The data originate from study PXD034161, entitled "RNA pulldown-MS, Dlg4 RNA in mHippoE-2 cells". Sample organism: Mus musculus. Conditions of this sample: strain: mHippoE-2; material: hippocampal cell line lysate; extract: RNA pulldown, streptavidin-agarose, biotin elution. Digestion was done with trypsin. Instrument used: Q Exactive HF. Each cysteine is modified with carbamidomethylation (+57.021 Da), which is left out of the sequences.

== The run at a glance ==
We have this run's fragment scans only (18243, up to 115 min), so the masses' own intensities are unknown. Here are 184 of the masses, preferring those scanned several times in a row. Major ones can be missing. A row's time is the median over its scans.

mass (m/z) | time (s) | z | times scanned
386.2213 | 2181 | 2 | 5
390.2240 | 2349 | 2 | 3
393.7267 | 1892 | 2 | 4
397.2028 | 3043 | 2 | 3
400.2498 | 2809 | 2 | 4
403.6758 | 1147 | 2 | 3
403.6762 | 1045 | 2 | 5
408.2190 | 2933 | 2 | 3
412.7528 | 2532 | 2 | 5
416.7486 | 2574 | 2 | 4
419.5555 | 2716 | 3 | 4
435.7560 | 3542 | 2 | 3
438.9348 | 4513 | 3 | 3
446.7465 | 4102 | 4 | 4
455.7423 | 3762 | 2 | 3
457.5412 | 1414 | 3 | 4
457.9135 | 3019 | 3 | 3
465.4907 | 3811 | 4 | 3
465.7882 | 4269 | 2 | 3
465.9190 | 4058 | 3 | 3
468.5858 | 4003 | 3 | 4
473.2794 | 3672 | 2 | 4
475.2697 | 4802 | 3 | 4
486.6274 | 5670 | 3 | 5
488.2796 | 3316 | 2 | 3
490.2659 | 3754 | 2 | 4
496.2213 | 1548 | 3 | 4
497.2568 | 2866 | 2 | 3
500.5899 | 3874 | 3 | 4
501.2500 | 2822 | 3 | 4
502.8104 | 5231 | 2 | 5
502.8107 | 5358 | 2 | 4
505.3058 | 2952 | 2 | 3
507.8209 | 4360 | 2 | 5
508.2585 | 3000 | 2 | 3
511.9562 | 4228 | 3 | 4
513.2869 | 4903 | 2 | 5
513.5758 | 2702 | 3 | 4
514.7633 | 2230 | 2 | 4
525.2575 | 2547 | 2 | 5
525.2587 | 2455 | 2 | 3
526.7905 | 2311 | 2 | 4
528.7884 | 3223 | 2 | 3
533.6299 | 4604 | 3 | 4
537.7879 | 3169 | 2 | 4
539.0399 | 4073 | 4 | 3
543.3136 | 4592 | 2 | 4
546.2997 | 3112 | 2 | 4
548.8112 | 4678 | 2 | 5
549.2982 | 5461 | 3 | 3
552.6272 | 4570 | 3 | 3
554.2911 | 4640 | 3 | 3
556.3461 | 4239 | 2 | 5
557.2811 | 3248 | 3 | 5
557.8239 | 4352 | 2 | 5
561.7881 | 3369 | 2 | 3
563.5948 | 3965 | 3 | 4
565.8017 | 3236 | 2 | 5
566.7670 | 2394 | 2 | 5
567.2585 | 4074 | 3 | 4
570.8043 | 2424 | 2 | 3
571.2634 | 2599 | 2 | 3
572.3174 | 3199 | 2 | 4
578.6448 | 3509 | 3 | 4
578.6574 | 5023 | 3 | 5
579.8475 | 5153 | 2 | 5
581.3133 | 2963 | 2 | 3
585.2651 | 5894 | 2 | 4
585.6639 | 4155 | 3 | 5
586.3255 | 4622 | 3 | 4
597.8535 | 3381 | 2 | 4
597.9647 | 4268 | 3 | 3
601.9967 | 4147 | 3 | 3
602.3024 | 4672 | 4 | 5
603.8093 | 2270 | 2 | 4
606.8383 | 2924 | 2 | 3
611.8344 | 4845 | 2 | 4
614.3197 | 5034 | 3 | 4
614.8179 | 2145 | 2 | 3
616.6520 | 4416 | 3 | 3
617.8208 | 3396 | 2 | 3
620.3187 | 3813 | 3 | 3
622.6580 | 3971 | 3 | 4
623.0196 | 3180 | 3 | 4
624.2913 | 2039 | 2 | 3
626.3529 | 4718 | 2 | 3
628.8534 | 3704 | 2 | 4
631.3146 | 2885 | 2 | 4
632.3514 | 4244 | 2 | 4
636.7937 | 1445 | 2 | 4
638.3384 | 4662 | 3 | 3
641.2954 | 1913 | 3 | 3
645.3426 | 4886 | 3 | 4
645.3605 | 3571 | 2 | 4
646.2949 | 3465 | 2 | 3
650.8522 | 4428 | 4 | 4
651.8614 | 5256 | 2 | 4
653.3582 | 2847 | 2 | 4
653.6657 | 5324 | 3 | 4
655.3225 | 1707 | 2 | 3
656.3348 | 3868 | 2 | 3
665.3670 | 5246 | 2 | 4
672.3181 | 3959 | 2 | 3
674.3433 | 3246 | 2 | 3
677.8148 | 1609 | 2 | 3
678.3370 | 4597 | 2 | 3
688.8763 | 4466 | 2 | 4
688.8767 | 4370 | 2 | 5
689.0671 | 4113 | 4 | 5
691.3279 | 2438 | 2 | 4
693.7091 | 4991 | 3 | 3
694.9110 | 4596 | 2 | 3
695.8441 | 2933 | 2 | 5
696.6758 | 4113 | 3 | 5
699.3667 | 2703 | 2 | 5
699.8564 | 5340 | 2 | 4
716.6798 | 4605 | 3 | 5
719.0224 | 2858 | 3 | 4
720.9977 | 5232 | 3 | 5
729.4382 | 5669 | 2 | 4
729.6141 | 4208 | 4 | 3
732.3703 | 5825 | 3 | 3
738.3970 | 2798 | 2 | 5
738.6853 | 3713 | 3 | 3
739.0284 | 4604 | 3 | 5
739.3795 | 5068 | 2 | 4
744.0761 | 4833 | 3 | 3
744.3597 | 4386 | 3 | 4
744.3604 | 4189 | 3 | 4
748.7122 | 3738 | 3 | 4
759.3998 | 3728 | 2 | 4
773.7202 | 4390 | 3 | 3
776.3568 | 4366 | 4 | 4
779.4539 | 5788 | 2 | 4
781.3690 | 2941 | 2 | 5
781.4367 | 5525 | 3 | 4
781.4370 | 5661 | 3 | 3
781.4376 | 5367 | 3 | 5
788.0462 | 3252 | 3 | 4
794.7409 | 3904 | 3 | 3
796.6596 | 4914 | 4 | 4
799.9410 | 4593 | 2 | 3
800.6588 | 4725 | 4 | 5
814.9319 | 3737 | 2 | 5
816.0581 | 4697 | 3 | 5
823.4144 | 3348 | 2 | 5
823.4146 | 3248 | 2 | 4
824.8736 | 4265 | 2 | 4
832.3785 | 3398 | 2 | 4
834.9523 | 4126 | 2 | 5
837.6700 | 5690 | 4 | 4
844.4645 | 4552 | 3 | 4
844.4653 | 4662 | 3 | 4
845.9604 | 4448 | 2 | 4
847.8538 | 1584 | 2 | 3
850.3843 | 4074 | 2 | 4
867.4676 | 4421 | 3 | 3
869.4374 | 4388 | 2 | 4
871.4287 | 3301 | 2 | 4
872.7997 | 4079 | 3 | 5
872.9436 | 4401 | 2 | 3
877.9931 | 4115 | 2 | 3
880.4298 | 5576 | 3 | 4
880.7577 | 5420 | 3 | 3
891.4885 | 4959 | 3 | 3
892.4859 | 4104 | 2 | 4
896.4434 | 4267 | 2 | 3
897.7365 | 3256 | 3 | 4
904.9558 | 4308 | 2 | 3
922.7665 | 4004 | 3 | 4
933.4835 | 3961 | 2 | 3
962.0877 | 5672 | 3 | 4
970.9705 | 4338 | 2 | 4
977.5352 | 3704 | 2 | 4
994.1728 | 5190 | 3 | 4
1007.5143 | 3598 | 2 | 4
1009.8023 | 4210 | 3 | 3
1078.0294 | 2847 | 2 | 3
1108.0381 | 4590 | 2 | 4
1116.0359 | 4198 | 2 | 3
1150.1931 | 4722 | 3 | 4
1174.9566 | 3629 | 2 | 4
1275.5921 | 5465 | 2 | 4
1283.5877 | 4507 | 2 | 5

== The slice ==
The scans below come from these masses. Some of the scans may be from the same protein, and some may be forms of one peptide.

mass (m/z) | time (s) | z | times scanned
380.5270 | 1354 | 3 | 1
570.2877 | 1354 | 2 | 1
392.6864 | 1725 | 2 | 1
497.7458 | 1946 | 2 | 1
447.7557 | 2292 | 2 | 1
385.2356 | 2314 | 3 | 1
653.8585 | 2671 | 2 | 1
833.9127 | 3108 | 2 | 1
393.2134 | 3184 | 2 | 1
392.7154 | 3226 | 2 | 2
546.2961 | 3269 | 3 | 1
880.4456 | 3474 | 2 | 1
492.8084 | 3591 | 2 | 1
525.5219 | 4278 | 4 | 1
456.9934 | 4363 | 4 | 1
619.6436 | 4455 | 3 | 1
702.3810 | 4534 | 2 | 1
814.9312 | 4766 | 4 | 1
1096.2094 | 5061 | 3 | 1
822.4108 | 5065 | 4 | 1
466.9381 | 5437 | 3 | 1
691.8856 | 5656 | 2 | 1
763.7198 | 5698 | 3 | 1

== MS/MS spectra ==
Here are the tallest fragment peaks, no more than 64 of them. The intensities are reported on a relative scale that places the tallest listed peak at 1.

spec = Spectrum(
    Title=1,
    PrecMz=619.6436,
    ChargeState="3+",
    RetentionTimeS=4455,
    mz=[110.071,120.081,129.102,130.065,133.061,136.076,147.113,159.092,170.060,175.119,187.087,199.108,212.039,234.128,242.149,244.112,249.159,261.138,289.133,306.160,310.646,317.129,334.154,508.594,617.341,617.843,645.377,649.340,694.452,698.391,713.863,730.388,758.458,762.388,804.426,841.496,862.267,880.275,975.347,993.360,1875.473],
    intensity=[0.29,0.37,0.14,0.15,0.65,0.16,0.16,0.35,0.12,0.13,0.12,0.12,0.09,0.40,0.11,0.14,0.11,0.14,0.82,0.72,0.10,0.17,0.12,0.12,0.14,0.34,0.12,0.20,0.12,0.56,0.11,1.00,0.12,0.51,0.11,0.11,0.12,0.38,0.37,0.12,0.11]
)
Annotation: 110.071 Imm-H; 120.081 Imm-F; 159.092 Imm-W; 175.119 y1; 306.160 a2; 334.154 b2; 508.594 y13+++; 617.341 y11-CH4SO++; 645.377 y5; 649.340 y11++; 713.863 y12++; 730.388 y13-CH4SO++; 758.458 y6; 762.388 y13++; 841.496 y7-CH4SO
Likeliest peptide: WFPEGPTHM[Oxidation]LPLLM[Oxidation]R, 0.90
From: Proteasome activator complex subunit 4 (Psme4, Q5SSW2)

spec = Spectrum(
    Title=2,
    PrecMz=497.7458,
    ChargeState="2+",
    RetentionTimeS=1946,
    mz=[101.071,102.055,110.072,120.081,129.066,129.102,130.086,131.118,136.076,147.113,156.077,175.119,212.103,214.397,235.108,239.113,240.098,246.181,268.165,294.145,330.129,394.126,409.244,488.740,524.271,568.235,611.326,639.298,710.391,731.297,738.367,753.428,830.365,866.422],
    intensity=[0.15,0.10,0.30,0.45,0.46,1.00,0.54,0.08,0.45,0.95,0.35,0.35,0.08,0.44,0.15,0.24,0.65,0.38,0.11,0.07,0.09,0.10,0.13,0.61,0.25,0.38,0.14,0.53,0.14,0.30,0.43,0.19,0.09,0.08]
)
Annotation: 101.071 a1; 129.102 y1-H2O; 130.086 y1-NH3; 136.076 Imm-Y; 147.113 y1; 239.113 b2-H2O; 240.098 b2-NH3; 246.181 y2; 330.129 VDD internal; 394.126 DDY internal; 409.244 y3; 488.740 parent-H2O++; 524.271 y4; 568.235 b5-H2O; 639.298 y5; 731.297 b6-H2O; 738.367 y6; 830.365 b7-H2O; 866.422 y7
Likeliest peptide: QQVDDYVK, 0.99
From: IQ calmodulin-binding motif-containing protein 1 (Iqcb1, Q8BP00)

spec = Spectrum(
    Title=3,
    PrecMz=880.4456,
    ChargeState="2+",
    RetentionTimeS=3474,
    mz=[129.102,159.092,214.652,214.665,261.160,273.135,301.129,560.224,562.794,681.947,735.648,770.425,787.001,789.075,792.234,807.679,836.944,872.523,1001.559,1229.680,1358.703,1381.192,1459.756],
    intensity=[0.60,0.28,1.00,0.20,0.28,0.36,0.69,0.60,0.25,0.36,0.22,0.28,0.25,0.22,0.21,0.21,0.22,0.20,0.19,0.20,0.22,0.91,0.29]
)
Annotation: 129.102 y1-H2O; 159.092 Imm-W; 273.135 a2; 301.129 b2; 872.523 y9; 1001.559 y10; 1229.680 y12; 1358.703 y13; 1459.756 y14
Likeliest peptide: NWTEDIEGGISSPVKK, 0.90
From: Nuclear factor 1 C-type (Nfic, P70255)

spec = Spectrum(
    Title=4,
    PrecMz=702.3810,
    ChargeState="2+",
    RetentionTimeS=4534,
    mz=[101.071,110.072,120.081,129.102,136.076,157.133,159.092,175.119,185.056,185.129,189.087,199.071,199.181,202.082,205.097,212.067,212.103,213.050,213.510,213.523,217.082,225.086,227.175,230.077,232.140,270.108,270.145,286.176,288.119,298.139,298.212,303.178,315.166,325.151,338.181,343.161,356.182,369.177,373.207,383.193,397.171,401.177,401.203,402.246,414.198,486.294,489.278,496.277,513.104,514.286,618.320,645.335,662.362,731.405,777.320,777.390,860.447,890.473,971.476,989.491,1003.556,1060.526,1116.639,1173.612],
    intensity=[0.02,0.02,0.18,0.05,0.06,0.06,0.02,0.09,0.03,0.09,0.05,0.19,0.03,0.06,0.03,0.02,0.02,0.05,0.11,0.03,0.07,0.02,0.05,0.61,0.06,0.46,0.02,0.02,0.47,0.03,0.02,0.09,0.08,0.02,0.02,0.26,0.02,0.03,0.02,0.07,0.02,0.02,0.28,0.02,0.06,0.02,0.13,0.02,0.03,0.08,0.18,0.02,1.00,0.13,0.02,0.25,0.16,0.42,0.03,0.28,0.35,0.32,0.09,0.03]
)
Annotation: 136.076 Imm-Y; 157.133 AL-CO internal; 175.119 y1; 185.129 AL internal; 189.087 a2; 199.071 b2-H2O; 199.181 LL-CO internal; 212.103 PN internal; 217.082 b2; 227.175 LL internal; 270.108 b3-H2O; 286.176 TAL internal; 288.119 b3; 298.212 ALL internal; 338.181 y2; 373.207 a4; 383.193 b4-H2O; 401.203 b4; 486.294 a5; 496.277 b5-H2O; 514.286 b5; 645.335 y5-NH3; 662.362 y5; 777.390 y6; 890.473 y7; 1003.556 y8; 1116.639 y9
Likeliest peptide: DTALLLDPNIYR, 0.99
From: Zinc finger protein AEBP2 (Aebp2, Q9Z248)
Further peaks fit a co-eluting peptide: DNLAEELESVAGR (2+), giving 230.077 b2; 232.140 y2; 303.178 y3; 343.161 b3; 402.246 y4; 414.198 b4; 489.278 y5; 618.320 y6; 731.405 y7; 860.447 y8; 989.491 y9; 1060.526 y10; 1173.612 y11

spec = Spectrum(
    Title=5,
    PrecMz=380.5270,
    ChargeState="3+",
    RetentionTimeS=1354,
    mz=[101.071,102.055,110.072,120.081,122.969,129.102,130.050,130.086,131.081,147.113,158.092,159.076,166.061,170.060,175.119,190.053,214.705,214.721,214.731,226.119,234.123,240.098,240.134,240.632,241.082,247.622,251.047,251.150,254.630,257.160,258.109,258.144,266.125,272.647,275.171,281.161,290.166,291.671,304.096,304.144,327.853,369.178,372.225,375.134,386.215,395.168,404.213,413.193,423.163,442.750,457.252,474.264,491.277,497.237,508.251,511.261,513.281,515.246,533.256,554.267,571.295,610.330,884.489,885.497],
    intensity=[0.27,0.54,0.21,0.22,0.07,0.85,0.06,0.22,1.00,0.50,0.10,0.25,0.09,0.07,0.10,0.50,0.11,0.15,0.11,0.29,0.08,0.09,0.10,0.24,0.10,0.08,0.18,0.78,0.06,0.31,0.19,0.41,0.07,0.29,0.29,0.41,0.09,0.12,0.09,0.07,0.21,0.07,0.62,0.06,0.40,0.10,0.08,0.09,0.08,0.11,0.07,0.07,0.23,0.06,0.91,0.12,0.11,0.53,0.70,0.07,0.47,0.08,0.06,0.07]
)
Annotation: 101.071 Imm-Q; 102.055 Imm-E; 110.072 Imm-H; 129.102 y1-H2O; 130.086 y1-NH3; 147.113 y1; 251.150 b2; 254.630 b4++; 257.160 y2-H2O; 258.144 y2-NH3; 275.171 y2; 395.168 HQE internal; 404.213 y3; 497.237 b8++; 508.251 b4; 515.246 y4-H2O; 533.256 y4
Likeliest peptide: IHQEVEEQK, 0.99
From: IQ calmodulin-binding motif-containing protein 1 (Iqcb1, Q8BP00)

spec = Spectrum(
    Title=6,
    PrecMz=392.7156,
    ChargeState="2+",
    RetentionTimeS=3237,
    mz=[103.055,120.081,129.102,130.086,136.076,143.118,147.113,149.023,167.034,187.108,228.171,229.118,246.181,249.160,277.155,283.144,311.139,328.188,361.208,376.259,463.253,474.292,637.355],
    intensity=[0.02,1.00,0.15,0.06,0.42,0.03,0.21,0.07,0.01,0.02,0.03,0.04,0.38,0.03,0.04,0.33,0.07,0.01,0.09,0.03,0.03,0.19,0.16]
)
Annotation: -
Likeliest peptide: no reliable match

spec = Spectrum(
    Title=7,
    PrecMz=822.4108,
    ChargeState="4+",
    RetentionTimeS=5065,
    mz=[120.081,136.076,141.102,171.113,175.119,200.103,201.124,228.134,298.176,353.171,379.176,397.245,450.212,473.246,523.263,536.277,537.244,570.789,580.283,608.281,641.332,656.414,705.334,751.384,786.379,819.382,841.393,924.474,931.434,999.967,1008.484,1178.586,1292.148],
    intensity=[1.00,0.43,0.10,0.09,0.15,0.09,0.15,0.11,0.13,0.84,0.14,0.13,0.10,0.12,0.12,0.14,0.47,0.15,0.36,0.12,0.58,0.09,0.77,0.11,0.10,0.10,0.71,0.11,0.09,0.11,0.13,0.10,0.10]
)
Annotation: 120.081 Imm-F; 136.076 Imm-Y; 171.113 a2; 175.119 y1; 201.124 VT internal; 228.134 LN internal; 298.176 b3; 353.171 y7++; 379.176 y3; 397.245 b4; 450.212 y4; 473.246 y5-CH4SO; 537.244 y5; 608.281 y6; 641.332 y7-CH4SO; 705.334 y7; 819.382 y8; 924.474 b10; 999.967 y19-NH3++; 1008.484 y19++
Likeliest peptide: TPVVTGTGPNFSLGELQGHLAYDLNPASAGM[Oxidation]R, 0.90
From: Nuclear factor 1 C-type (Nfic, P70255)

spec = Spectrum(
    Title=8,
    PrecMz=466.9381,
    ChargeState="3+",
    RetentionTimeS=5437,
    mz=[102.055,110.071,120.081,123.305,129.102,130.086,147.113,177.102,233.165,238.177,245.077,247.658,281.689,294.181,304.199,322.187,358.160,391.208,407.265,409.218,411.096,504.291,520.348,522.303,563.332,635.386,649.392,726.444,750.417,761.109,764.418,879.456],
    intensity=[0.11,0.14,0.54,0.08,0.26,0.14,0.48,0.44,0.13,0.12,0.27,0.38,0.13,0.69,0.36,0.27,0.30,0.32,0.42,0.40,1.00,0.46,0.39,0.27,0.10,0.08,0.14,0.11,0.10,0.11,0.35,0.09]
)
Annotation: 102.055 Imm-E; 110.071 Imm-H; 120.081 Imm-F; 129.102 y1-H2O; 130.086 y1-NH3; 147.113 y1; 245.077 DE internal; 294.181 y2; 322.187 b3; 358.160 LDE internal; 391.208 b4-H2O; 407.265 y3; 409.218 b4; 504.291 b5-H2O; 520.348 y4; 522.303 b5; 635.386 b6; 649.392 y5; 750.417 b7; 764.418 y6; 879.456 b8
Likeliest peptide: ALHSILDEILFK, 0.99
From: IQ calmodulin-binding motif-containing protein 1 (Iqcb1, Q8BP00)

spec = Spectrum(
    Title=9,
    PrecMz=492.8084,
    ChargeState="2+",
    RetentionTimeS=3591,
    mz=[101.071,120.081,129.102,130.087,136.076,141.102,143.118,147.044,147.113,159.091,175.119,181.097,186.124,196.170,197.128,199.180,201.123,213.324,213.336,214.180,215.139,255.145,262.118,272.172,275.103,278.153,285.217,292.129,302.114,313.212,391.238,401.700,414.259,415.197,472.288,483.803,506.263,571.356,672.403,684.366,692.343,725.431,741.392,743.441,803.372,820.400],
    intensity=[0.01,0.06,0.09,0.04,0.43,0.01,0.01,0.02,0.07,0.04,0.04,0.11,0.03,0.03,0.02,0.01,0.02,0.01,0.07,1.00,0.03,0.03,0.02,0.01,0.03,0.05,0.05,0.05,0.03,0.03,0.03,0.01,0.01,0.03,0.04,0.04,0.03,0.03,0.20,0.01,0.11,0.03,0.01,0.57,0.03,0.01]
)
Annotation: 129.102 y1-H2O; 130.087 y1-NH3; 147.113 y1; 483.803 parent-H2O++; 672.403 y6; 725.431 b7; 743.441 y7
Likeliest peptide: KLADPVTLK, 0.95
From: Msx2-interacting protein (Spen, Q62504)

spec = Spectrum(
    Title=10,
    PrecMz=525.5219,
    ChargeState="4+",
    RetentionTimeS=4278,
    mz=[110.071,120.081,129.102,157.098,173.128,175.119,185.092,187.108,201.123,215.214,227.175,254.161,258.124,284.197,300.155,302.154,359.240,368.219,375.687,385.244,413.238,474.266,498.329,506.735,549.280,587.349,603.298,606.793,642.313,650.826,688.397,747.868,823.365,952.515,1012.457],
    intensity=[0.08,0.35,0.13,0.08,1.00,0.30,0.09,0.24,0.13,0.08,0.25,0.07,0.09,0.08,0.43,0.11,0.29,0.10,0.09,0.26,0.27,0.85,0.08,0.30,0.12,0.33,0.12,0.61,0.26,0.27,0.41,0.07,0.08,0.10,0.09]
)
Annotation: 110.071 Imm-H; 120.081 Imm-F; 173.128 a2; 175.119 y1; 201.123 b2; 254.161 PR internal; 300.155 LDA internal; 359.240 y3; 413.238 LDAI internal; 474.266 y4; 549.280 b9++; 587.349 y5; 603.298 PRPHD internal; 606.793 b10++; 642.313 b11++
Likeliest peptide: SLPRPHDFFDAQTLDAIR, 0.99
From: Zinc finger protein AEBP2 (Aebp2, Q9Z248)

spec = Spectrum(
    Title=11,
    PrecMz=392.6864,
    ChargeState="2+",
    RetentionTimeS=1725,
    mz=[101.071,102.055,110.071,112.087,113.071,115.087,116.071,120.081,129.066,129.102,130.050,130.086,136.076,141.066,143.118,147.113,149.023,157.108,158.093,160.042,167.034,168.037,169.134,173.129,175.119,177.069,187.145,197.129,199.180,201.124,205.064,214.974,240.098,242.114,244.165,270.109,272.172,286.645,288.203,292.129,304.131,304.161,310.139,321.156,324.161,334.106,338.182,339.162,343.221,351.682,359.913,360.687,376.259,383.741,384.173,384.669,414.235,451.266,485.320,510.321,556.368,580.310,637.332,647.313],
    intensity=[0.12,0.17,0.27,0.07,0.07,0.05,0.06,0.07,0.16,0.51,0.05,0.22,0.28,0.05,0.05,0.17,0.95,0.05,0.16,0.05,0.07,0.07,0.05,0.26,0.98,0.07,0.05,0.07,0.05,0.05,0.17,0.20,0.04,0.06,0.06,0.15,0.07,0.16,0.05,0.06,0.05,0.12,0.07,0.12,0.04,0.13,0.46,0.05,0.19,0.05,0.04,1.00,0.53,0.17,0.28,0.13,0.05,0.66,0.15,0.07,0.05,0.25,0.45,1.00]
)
Annotation: 101.071 Imm-Q; 120.081 Imm-F; 129.102 y1-H2O; 130.086 y1-NH3; 141.066 b2-CH4SO; 147.113 y1; 177.069 a2; 205.064 b2; 360.687 parent-CH4SO++; 384.173 parent-NH3++; 580.310 y5; 637.332 y6
Likeliest peptide: M[Oxidation]GAQFSK, 0.90
From: Myristoylated alanine-rich C-kinase substrate (Marcks, P26645)

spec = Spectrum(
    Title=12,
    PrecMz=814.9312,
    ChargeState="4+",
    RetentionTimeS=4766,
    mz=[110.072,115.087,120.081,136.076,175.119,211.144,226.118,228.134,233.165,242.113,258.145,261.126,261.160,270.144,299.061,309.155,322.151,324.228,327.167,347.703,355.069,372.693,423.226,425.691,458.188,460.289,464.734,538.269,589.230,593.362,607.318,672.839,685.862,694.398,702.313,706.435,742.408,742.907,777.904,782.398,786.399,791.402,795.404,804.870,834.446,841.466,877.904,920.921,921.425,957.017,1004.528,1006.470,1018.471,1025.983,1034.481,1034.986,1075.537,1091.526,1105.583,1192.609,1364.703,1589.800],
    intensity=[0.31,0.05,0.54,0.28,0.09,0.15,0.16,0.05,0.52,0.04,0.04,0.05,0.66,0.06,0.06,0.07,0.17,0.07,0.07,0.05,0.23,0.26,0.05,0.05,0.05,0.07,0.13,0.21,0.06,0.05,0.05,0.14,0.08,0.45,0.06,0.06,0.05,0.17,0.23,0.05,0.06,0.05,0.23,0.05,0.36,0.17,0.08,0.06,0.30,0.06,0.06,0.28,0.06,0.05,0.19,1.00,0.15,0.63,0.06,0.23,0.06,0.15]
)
Annotation: 110.072 Imm-H; 120.081 Imm-F; 136.076 Imm-Y; 175.119 y1; 211.144 PI internal; 226.118 PQ internal; 270.144 PAT internal; 309.155 PQT-H2O internal; 322.151 b3; 324.228 PIL internal; 327.167 PQT internal; 347.703 y6++; 460.289 y4; 464.734 b9++; 538.269 b10++; 593.362 PATPIL internal; 607.318 PTSALH internal; 672.839 b13++; 694.398 y6; 777.904 b15++; 786.399 y14-H2O++; 791.402 b8; 795.404 y14++; 834.446 b16++; 841.466 y7; 957.017 y17++; 1004.528 y8; 1075.537 b10; 1105.583 y9; 1192.609 y10; 1364.703 y12; 1589.800 y14
Likeliest peptide: SPHPTSALHFPATPILPQTASTYFPHTAIR, 0.99
From: Nuclear factor 1 C-type (Nfic, P70255)

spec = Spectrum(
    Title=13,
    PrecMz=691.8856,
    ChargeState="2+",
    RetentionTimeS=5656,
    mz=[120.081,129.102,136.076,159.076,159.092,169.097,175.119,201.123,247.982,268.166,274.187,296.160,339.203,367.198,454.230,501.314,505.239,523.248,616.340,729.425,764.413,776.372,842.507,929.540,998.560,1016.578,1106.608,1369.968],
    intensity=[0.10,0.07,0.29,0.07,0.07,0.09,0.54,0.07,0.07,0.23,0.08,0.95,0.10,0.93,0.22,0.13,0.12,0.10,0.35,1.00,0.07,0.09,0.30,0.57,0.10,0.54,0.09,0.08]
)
Annotation: 159.076 AS internal; 175.119 y1; 201.123 SI internal; 268.166 a3; 274.187 y2; 296.160 b3; 339.203 a4; 367.198 b4; 454.230 b5; 501.314 y4; 523.248 b6-H2O; 616.340 y5; 729.425 y6; 842.507 y7; 929.540 y8; 998.560 y9-H2O; 1016.578 y9
Likeliest peptide: [Gln->pyro-Glu]-QALASSILDQVVR, 0.99
From: Large ribosomal subunit protein mL65 (Mrps30, Q9D0G0)

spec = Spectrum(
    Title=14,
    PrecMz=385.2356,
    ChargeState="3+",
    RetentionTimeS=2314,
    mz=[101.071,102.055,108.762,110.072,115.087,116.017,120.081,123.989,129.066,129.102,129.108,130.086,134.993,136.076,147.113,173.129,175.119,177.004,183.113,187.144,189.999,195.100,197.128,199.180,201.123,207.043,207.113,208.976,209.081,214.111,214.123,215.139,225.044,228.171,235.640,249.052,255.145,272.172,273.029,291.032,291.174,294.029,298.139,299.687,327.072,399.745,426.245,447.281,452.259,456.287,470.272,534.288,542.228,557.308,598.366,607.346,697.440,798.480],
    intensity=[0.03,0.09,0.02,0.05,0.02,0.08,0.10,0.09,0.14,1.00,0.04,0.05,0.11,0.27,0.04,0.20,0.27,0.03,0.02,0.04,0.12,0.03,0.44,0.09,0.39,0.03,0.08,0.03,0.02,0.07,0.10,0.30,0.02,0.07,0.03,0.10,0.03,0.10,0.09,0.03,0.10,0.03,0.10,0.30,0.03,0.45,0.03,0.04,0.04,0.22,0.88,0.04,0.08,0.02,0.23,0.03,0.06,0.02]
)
Annotation: 102.055 a1; 173.129 TV-CO internal; 175.119 y1; 183.113 TV-H2O internal; 201.123 TV internal; 215.139 a2; 228.171 VK internal; 235.640 y4++; 255.145 y2-NH3; 272.172 y2; 291.174 y5-NH3++; 299.687 y5++; 399.745 y7++; 447.281 y8-H2O++; 452.259 y4-H2O; 456.287 y8++; 470.272 y4; 598.366 y5; 697.440 y6; 798.480 y7
Likeliest peptide: EIITVKPTPR, 0.99
From: Microtubule-associated protein 9 (Map9, Q3TRR0)

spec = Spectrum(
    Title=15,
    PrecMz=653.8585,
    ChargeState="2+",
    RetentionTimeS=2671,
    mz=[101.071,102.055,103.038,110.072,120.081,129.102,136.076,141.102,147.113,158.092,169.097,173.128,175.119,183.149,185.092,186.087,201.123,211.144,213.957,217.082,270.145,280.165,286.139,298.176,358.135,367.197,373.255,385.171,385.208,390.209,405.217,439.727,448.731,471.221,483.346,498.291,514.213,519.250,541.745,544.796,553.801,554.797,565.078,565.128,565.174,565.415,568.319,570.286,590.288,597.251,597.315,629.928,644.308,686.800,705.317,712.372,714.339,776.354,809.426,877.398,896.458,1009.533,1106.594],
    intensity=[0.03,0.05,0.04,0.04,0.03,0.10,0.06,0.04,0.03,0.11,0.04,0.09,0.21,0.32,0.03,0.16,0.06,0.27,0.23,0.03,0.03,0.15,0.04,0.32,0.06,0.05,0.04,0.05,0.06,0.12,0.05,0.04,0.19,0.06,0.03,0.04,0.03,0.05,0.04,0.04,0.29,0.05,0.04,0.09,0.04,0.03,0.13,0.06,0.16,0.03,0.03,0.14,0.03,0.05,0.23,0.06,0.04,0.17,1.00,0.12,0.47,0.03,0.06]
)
Annotation: 141.102 PA-CO internal; 158.092 y1-NH3; 169.097 PA internal; 173.128 a2; 175.119 y1; 183.149 PL-CO internal; 185.092 SP internal; 201.123 b2; 211.144 PL internal; 280.165 b3-H2O; 298.176 b3; 385.208 SPLS internal; 405.217 y9++; 439.727 y10-H2O++; 448.731 y10++; 498.291 b5; 544.796 y12-H2O++; 553.801 y12++; 568.319 y6; 597.315 y13++; 712.372 y8; 809.426 y9; 896.458 y10; 1009.533 y11; 1106.594 y12
Likeliest peptide: LSPLSPGSPGPAAR, 0.99
From: Zinc finger protein AEBP2 (Aebp2, Q9Z248)

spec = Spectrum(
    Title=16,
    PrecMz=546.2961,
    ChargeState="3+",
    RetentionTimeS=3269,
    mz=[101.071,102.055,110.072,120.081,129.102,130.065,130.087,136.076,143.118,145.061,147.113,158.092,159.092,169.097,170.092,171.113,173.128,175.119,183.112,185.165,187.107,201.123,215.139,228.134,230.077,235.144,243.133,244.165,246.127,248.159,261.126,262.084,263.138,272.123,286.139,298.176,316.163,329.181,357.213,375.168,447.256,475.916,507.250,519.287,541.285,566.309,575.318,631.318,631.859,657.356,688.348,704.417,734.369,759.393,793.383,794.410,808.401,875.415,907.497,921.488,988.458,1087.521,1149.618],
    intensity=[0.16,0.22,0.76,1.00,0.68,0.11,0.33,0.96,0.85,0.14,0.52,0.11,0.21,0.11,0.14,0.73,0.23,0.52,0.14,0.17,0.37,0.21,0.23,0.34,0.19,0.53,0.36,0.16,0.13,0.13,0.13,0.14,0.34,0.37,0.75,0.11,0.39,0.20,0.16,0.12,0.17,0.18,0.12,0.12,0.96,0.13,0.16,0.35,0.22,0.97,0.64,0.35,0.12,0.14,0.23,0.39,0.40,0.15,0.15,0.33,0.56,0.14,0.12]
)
Annotation: 101.071 Imm-Q; 102.055 Imm-E; 110.072 Imm-H; 129.102 y1-H2O; 130.087 y1-NH3; 147.113 y1; 228.134 b2; 329.181 y6++; 357.213 y3-H2O; 375.168 b3; 566.309 y10-H2O++; 575.318 y10++; 631.859 y11++; 657.356 y6; 794.410 y7; 907.497 y8; 1149.618 y10
Likeliest peptide: LNM[Oxidation]LEIIHPGQVEK, 0.99
From: IQ calmodulin-binding motif-containing protein 1 (Iqcb1, Q8BP00)
Further peaks fit a co-eluting peptide: LGDVYVNDAFGTAHR (3+), giving 171.113 b2; 175.119 y1; 286.139 b3; 541.285 y5; 688.348 y6; 759.393 y7; 988.458 y9; 1087.521 y10

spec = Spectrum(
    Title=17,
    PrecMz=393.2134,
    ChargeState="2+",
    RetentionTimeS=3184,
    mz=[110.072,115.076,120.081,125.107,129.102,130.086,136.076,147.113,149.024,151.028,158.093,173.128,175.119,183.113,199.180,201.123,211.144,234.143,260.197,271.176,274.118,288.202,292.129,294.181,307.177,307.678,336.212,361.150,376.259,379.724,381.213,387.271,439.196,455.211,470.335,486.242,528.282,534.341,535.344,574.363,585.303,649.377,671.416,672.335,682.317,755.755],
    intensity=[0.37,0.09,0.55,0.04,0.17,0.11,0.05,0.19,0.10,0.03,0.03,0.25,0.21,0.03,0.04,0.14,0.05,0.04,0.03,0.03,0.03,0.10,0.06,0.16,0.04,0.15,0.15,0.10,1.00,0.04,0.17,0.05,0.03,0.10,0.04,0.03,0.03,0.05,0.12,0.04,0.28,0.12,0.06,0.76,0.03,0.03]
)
Annotation: 120.081 Imm-F; 129.102 y1-H2O; 130.086 y1-NH3; 147.113 y1; 173.128 a2; 183.113 b2-H2O; 201.123 b2; 274.118 SGF-H2O internal; 292.129 SGF internal; 294.181 y2; 381.213 y3; 439.196 GFSF internal; 528.282 y4; 585.303 y5; 672.335 y6
Likeliest peptide: LSGFSFK, 0.99
From: Myristoylated alanine-rich C-kinase substrate (Marcks, P26645)

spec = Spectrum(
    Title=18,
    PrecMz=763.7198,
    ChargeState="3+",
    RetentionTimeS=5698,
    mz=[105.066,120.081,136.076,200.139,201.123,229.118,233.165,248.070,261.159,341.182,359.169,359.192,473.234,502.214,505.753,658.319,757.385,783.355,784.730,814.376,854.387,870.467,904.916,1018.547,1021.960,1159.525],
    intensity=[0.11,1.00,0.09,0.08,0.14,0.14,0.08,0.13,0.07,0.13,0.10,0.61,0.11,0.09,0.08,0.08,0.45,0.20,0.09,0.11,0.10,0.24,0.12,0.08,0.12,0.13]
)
Annotation: 120.081 Imm-F; 201.123 a2; 229.118 b2; 233.165 LF-CO internal; 261.159 LF internal; 341.182 y3-H2O; 359.169 PFN internal; 359.192 y3; 473.234 y4; 502.214 b5; 658.319 PTTPFN internal; 757.385 y7; 783.355 b8-H2O; 870.467 y8; 1159.525 b11
Likeliest peptide: VEGSEPTTPFNLFIGNLNPN[Deamidated]K, 0.85
From: Nucleolin (Ncl, P09405)

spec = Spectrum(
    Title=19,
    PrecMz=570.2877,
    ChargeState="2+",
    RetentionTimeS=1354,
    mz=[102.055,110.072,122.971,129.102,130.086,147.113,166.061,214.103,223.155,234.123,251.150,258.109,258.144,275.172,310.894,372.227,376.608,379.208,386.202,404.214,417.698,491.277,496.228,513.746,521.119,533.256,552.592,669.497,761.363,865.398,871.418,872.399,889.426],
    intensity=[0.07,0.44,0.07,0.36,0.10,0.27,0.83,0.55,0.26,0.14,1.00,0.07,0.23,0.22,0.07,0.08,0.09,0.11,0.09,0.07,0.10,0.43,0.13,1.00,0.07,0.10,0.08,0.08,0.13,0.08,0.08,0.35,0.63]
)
Same neutral mass as scan 5, in a different charge state and at about the same time. Shared peaks include that scan's b2, y1, y2, y3 and y4.
Annotation: 102.055 Imm-E; 110.072 Imm-H; 129.102 y1-H2O; 130.086 y1-NH3; 147.113 y1; 223.155 a2; 251.150 b2; 258.109 QE internal; 258.144 y2-NH3; 275.172 y2; 379.208 b3; 386.202 y3-H2O; 404.214 y3; 513.746 y8++; 533.256 y4; 761.363 y6; 865.398 b7; 871.418 y7-H2O; 872.399 y7-NH3; 889.426 y7
Likeliest peptide: IHQEVEEQK, 0.99
From: IQ calmodulin-binding motif-containing protein 1 (Iqcb1, Q8BP00)

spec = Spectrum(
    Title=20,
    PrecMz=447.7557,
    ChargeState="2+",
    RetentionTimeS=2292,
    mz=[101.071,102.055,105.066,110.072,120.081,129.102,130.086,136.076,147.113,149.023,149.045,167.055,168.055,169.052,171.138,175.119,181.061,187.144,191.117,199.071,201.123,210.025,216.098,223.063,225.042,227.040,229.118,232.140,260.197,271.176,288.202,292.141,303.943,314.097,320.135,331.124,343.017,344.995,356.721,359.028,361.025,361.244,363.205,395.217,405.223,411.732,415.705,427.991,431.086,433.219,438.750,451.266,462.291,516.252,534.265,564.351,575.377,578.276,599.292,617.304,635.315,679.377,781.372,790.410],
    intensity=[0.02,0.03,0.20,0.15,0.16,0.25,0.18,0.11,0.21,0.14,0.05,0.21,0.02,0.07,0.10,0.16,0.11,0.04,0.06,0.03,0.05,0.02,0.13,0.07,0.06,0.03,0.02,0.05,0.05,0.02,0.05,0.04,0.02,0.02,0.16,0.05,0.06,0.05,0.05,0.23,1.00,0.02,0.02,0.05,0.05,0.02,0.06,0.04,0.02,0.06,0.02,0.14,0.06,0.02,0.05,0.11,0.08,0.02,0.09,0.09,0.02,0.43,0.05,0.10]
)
Annotation: 101.071 Imm-Q; 110.072 Imm-H; 129.102 y1-H2O; 130.086 y1-NH3; 147.113 y1; 260.197 y2; 292.141 a3; 320.135 b3; 356.721 y6++; 361.244 y3; 405.223 a4; 433.219 b4; 438.750 parent-H2O++; 462.291 y4; 516.252 b5-H2O; 534.265 b5; 575.377 y5; 617.304 b6-H2O; 635.315 b6
Likeliest peptide: [Gln->pyro-Glu]-QAHLTTLK, 0.99
From: IQ calmodulin-binding motif-containing protein 1 (Iqcb1, Q8BP00)

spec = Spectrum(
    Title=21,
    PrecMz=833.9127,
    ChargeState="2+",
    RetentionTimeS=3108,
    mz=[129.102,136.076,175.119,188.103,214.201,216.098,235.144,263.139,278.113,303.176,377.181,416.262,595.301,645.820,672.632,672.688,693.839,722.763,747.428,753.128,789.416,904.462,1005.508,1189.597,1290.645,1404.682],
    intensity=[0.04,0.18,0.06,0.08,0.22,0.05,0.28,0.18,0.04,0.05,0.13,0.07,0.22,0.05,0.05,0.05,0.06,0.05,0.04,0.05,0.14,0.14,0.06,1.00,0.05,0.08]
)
Annotation: 136.076 Imm-Y; 175.119 y1; 188.103 NT-CO internal; 216.098 NT internal; 235.144 a2; 263.139 b2; 278.113 YN internal; 303.176 y2; 377.181 b3; 416.262 y3; 595.301 y10++; 645.820 y11++; 693.839 y12-H2O++; 904.462 y7; 1005.508 y8; 1189.597 y10; 1290.645 y11; 1404.682 y12
Likeliest peptide: VYNTPSTSQSWLQR, 0.99
From: Zinc finger protein AEBP2 (Aebp2, Q9Z248)

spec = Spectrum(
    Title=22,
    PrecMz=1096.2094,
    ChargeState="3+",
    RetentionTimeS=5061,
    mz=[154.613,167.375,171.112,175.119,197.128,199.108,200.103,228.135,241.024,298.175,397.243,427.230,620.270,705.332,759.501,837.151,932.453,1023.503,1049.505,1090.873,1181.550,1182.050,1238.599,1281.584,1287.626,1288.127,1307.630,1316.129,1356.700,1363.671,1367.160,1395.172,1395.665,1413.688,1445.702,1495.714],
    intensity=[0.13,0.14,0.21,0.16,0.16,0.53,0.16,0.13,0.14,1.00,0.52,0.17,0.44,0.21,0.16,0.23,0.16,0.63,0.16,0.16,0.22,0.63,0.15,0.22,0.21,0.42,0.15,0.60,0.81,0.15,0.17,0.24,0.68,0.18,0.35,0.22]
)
Same neutral mass as scan 7, at another charge and at about the same time. Shared peaks include scan 7's b3, b4, y1 and y7.
Annotation: 171.112 a2; 175.119 y1; 197.128 PV internal; 199.108 b2; 228.135 LN internal; 298.175 b3; 397.243 b4; 705.332 y7; 932.453 y9; 1281.584 y12; 1287.626 y24++; 1288.127 y24++ 13C; 1307.630 y25-NH3++; 1316.129 y25++; 1367.160 b27-NH3++; 1395.172 y27++; 1395.665 y27++ 13C; 1413.688 y28-CH4SO++; 1445.702 y28++
Likeliest peptide: TPVVTGTGPNFSLGELQGHLAYDLNPASAGM[Oxidation]R, 0.90
From: Nuclear factor 1 C-type (Nfic, P70255)

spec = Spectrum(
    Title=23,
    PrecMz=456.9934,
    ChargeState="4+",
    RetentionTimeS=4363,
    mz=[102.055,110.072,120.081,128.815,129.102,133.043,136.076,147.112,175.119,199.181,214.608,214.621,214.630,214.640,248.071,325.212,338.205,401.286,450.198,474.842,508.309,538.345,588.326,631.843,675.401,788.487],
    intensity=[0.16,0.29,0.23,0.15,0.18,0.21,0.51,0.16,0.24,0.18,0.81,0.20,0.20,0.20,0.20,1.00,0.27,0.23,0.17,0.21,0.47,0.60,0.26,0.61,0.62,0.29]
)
Annotation: 110.072 Imm-H; 133.043 Imm-C(cam); 136.076 Imm-Y; 175.119 y1; 248.071 SC internal; 338.205 y5++; 401.286 y3; 450.198 b4; 508.309 y8++; 538.345 y4; 588.326 y9++; 631.843 y10++; 675.401 y5; 788.487 y6
Likeliest peptide: QGYTLSCNLLHHLLR, 0.99
From: Proteasome activator complex subunit 4 (Psme4, Q5SSW2)

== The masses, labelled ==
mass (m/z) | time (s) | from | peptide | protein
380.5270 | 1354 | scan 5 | IHQEVEEQK | Iqcb1
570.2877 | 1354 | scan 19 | IHQEVEEQK | Iqcb1
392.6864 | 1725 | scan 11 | M[Oxidation]GAQFSK | Marcks
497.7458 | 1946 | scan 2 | QQVDDYVK | Iqcb1
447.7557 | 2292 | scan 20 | [Gln->pyro-Glu]-QAHLTTLK | Iqcb1
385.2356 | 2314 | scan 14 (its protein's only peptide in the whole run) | EIITVKPTPR | Map9 (rests on one peptide)
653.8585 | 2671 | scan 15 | LSPLSPGSPGPAAR | Aebp2
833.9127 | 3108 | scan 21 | VYNTPSTSQSWLQR | Aebp2
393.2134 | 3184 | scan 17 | LSGFSFK | Marcks
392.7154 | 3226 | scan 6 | unknown | -
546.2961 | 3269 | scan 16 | LNM[Oxidation]LEIIHPGQVEK | Iqcb1
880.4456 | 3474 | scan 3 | NWTEDIEGGISSPVKK | Nfic
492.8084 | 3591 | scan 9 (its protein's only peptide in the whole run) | KLADPVTLK | Spen (rests on one peptide)
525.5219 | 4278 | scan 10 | SLPRPHDFFDAQTLDAIR | Aebp2
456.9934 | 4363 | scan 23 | QGYTLSCNLLHHLLR | Psme4
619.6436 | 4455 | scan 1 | WFPEGPTHM[Oxidation]LPLLM[Oxidation]R | Psme4
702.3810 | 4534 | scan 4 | DTALLLDPNIYR | Aebp2
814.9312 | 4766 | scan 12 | SPHPTSALHFPATPILPQTASTYFPHTAIR | Nfic
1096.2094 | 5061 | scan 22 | TPVVTGTGPNFSLGELQGHLAYDLNPASAGM[Oxidation]R | Nfic
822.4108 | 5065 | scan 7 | TPVVTGTGPNFSLGELQGHLAYDLNPASAGM[Oxidation]R | Nfic
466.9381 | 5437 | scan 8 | ALHSILDEILFK | Iqcb1
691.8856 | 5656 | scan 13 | [Gln->pyro-Glu]-QALASSILDQVVR | Mrps30
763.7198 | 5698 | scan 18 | VEGSEPTTPFNLFIGNLNPN[Deamidated]K | Ncl

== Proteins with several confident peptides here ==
- Scans 1 and 23: 2 peptides of Proteasome activator complex subunit 4 (Psme4, Q5SSW2). These scans cover residues 473-487 and 712-726 of its 1843 residues.
- Scans 2, 5, 8, 16, 19 and 20: 5 peptides of IQ calmodulin-binding motif-containing protein 1 (Iqcb1, Q8BP00). These scans cover residues 206-217, 285-293, 368-381, 460-467 and 551-558 of its 598 residues.
- Scans 3, 7, 12 and 22: 3 peptides of Nuclear factor 1 C-type (Nfic, P70255). These scans cover residues 237-268, 312-327 and 366-395 of its 439 residues.
- Scans 4, 10, 15 and 21: 4 peptides of Zinc finger protein AEBP2 (Aebp2, Q9Z248). These scans cover residues 17-30, 297-310, 383-400 and 476-487 of its 504 residues.
- Scans 11 and 17: 2 peptides of Myristoylated alanine-rich C-kinase substrate (Marcks, P26645). These scans cover residues 1-7 and 159-165 of its 309 residues.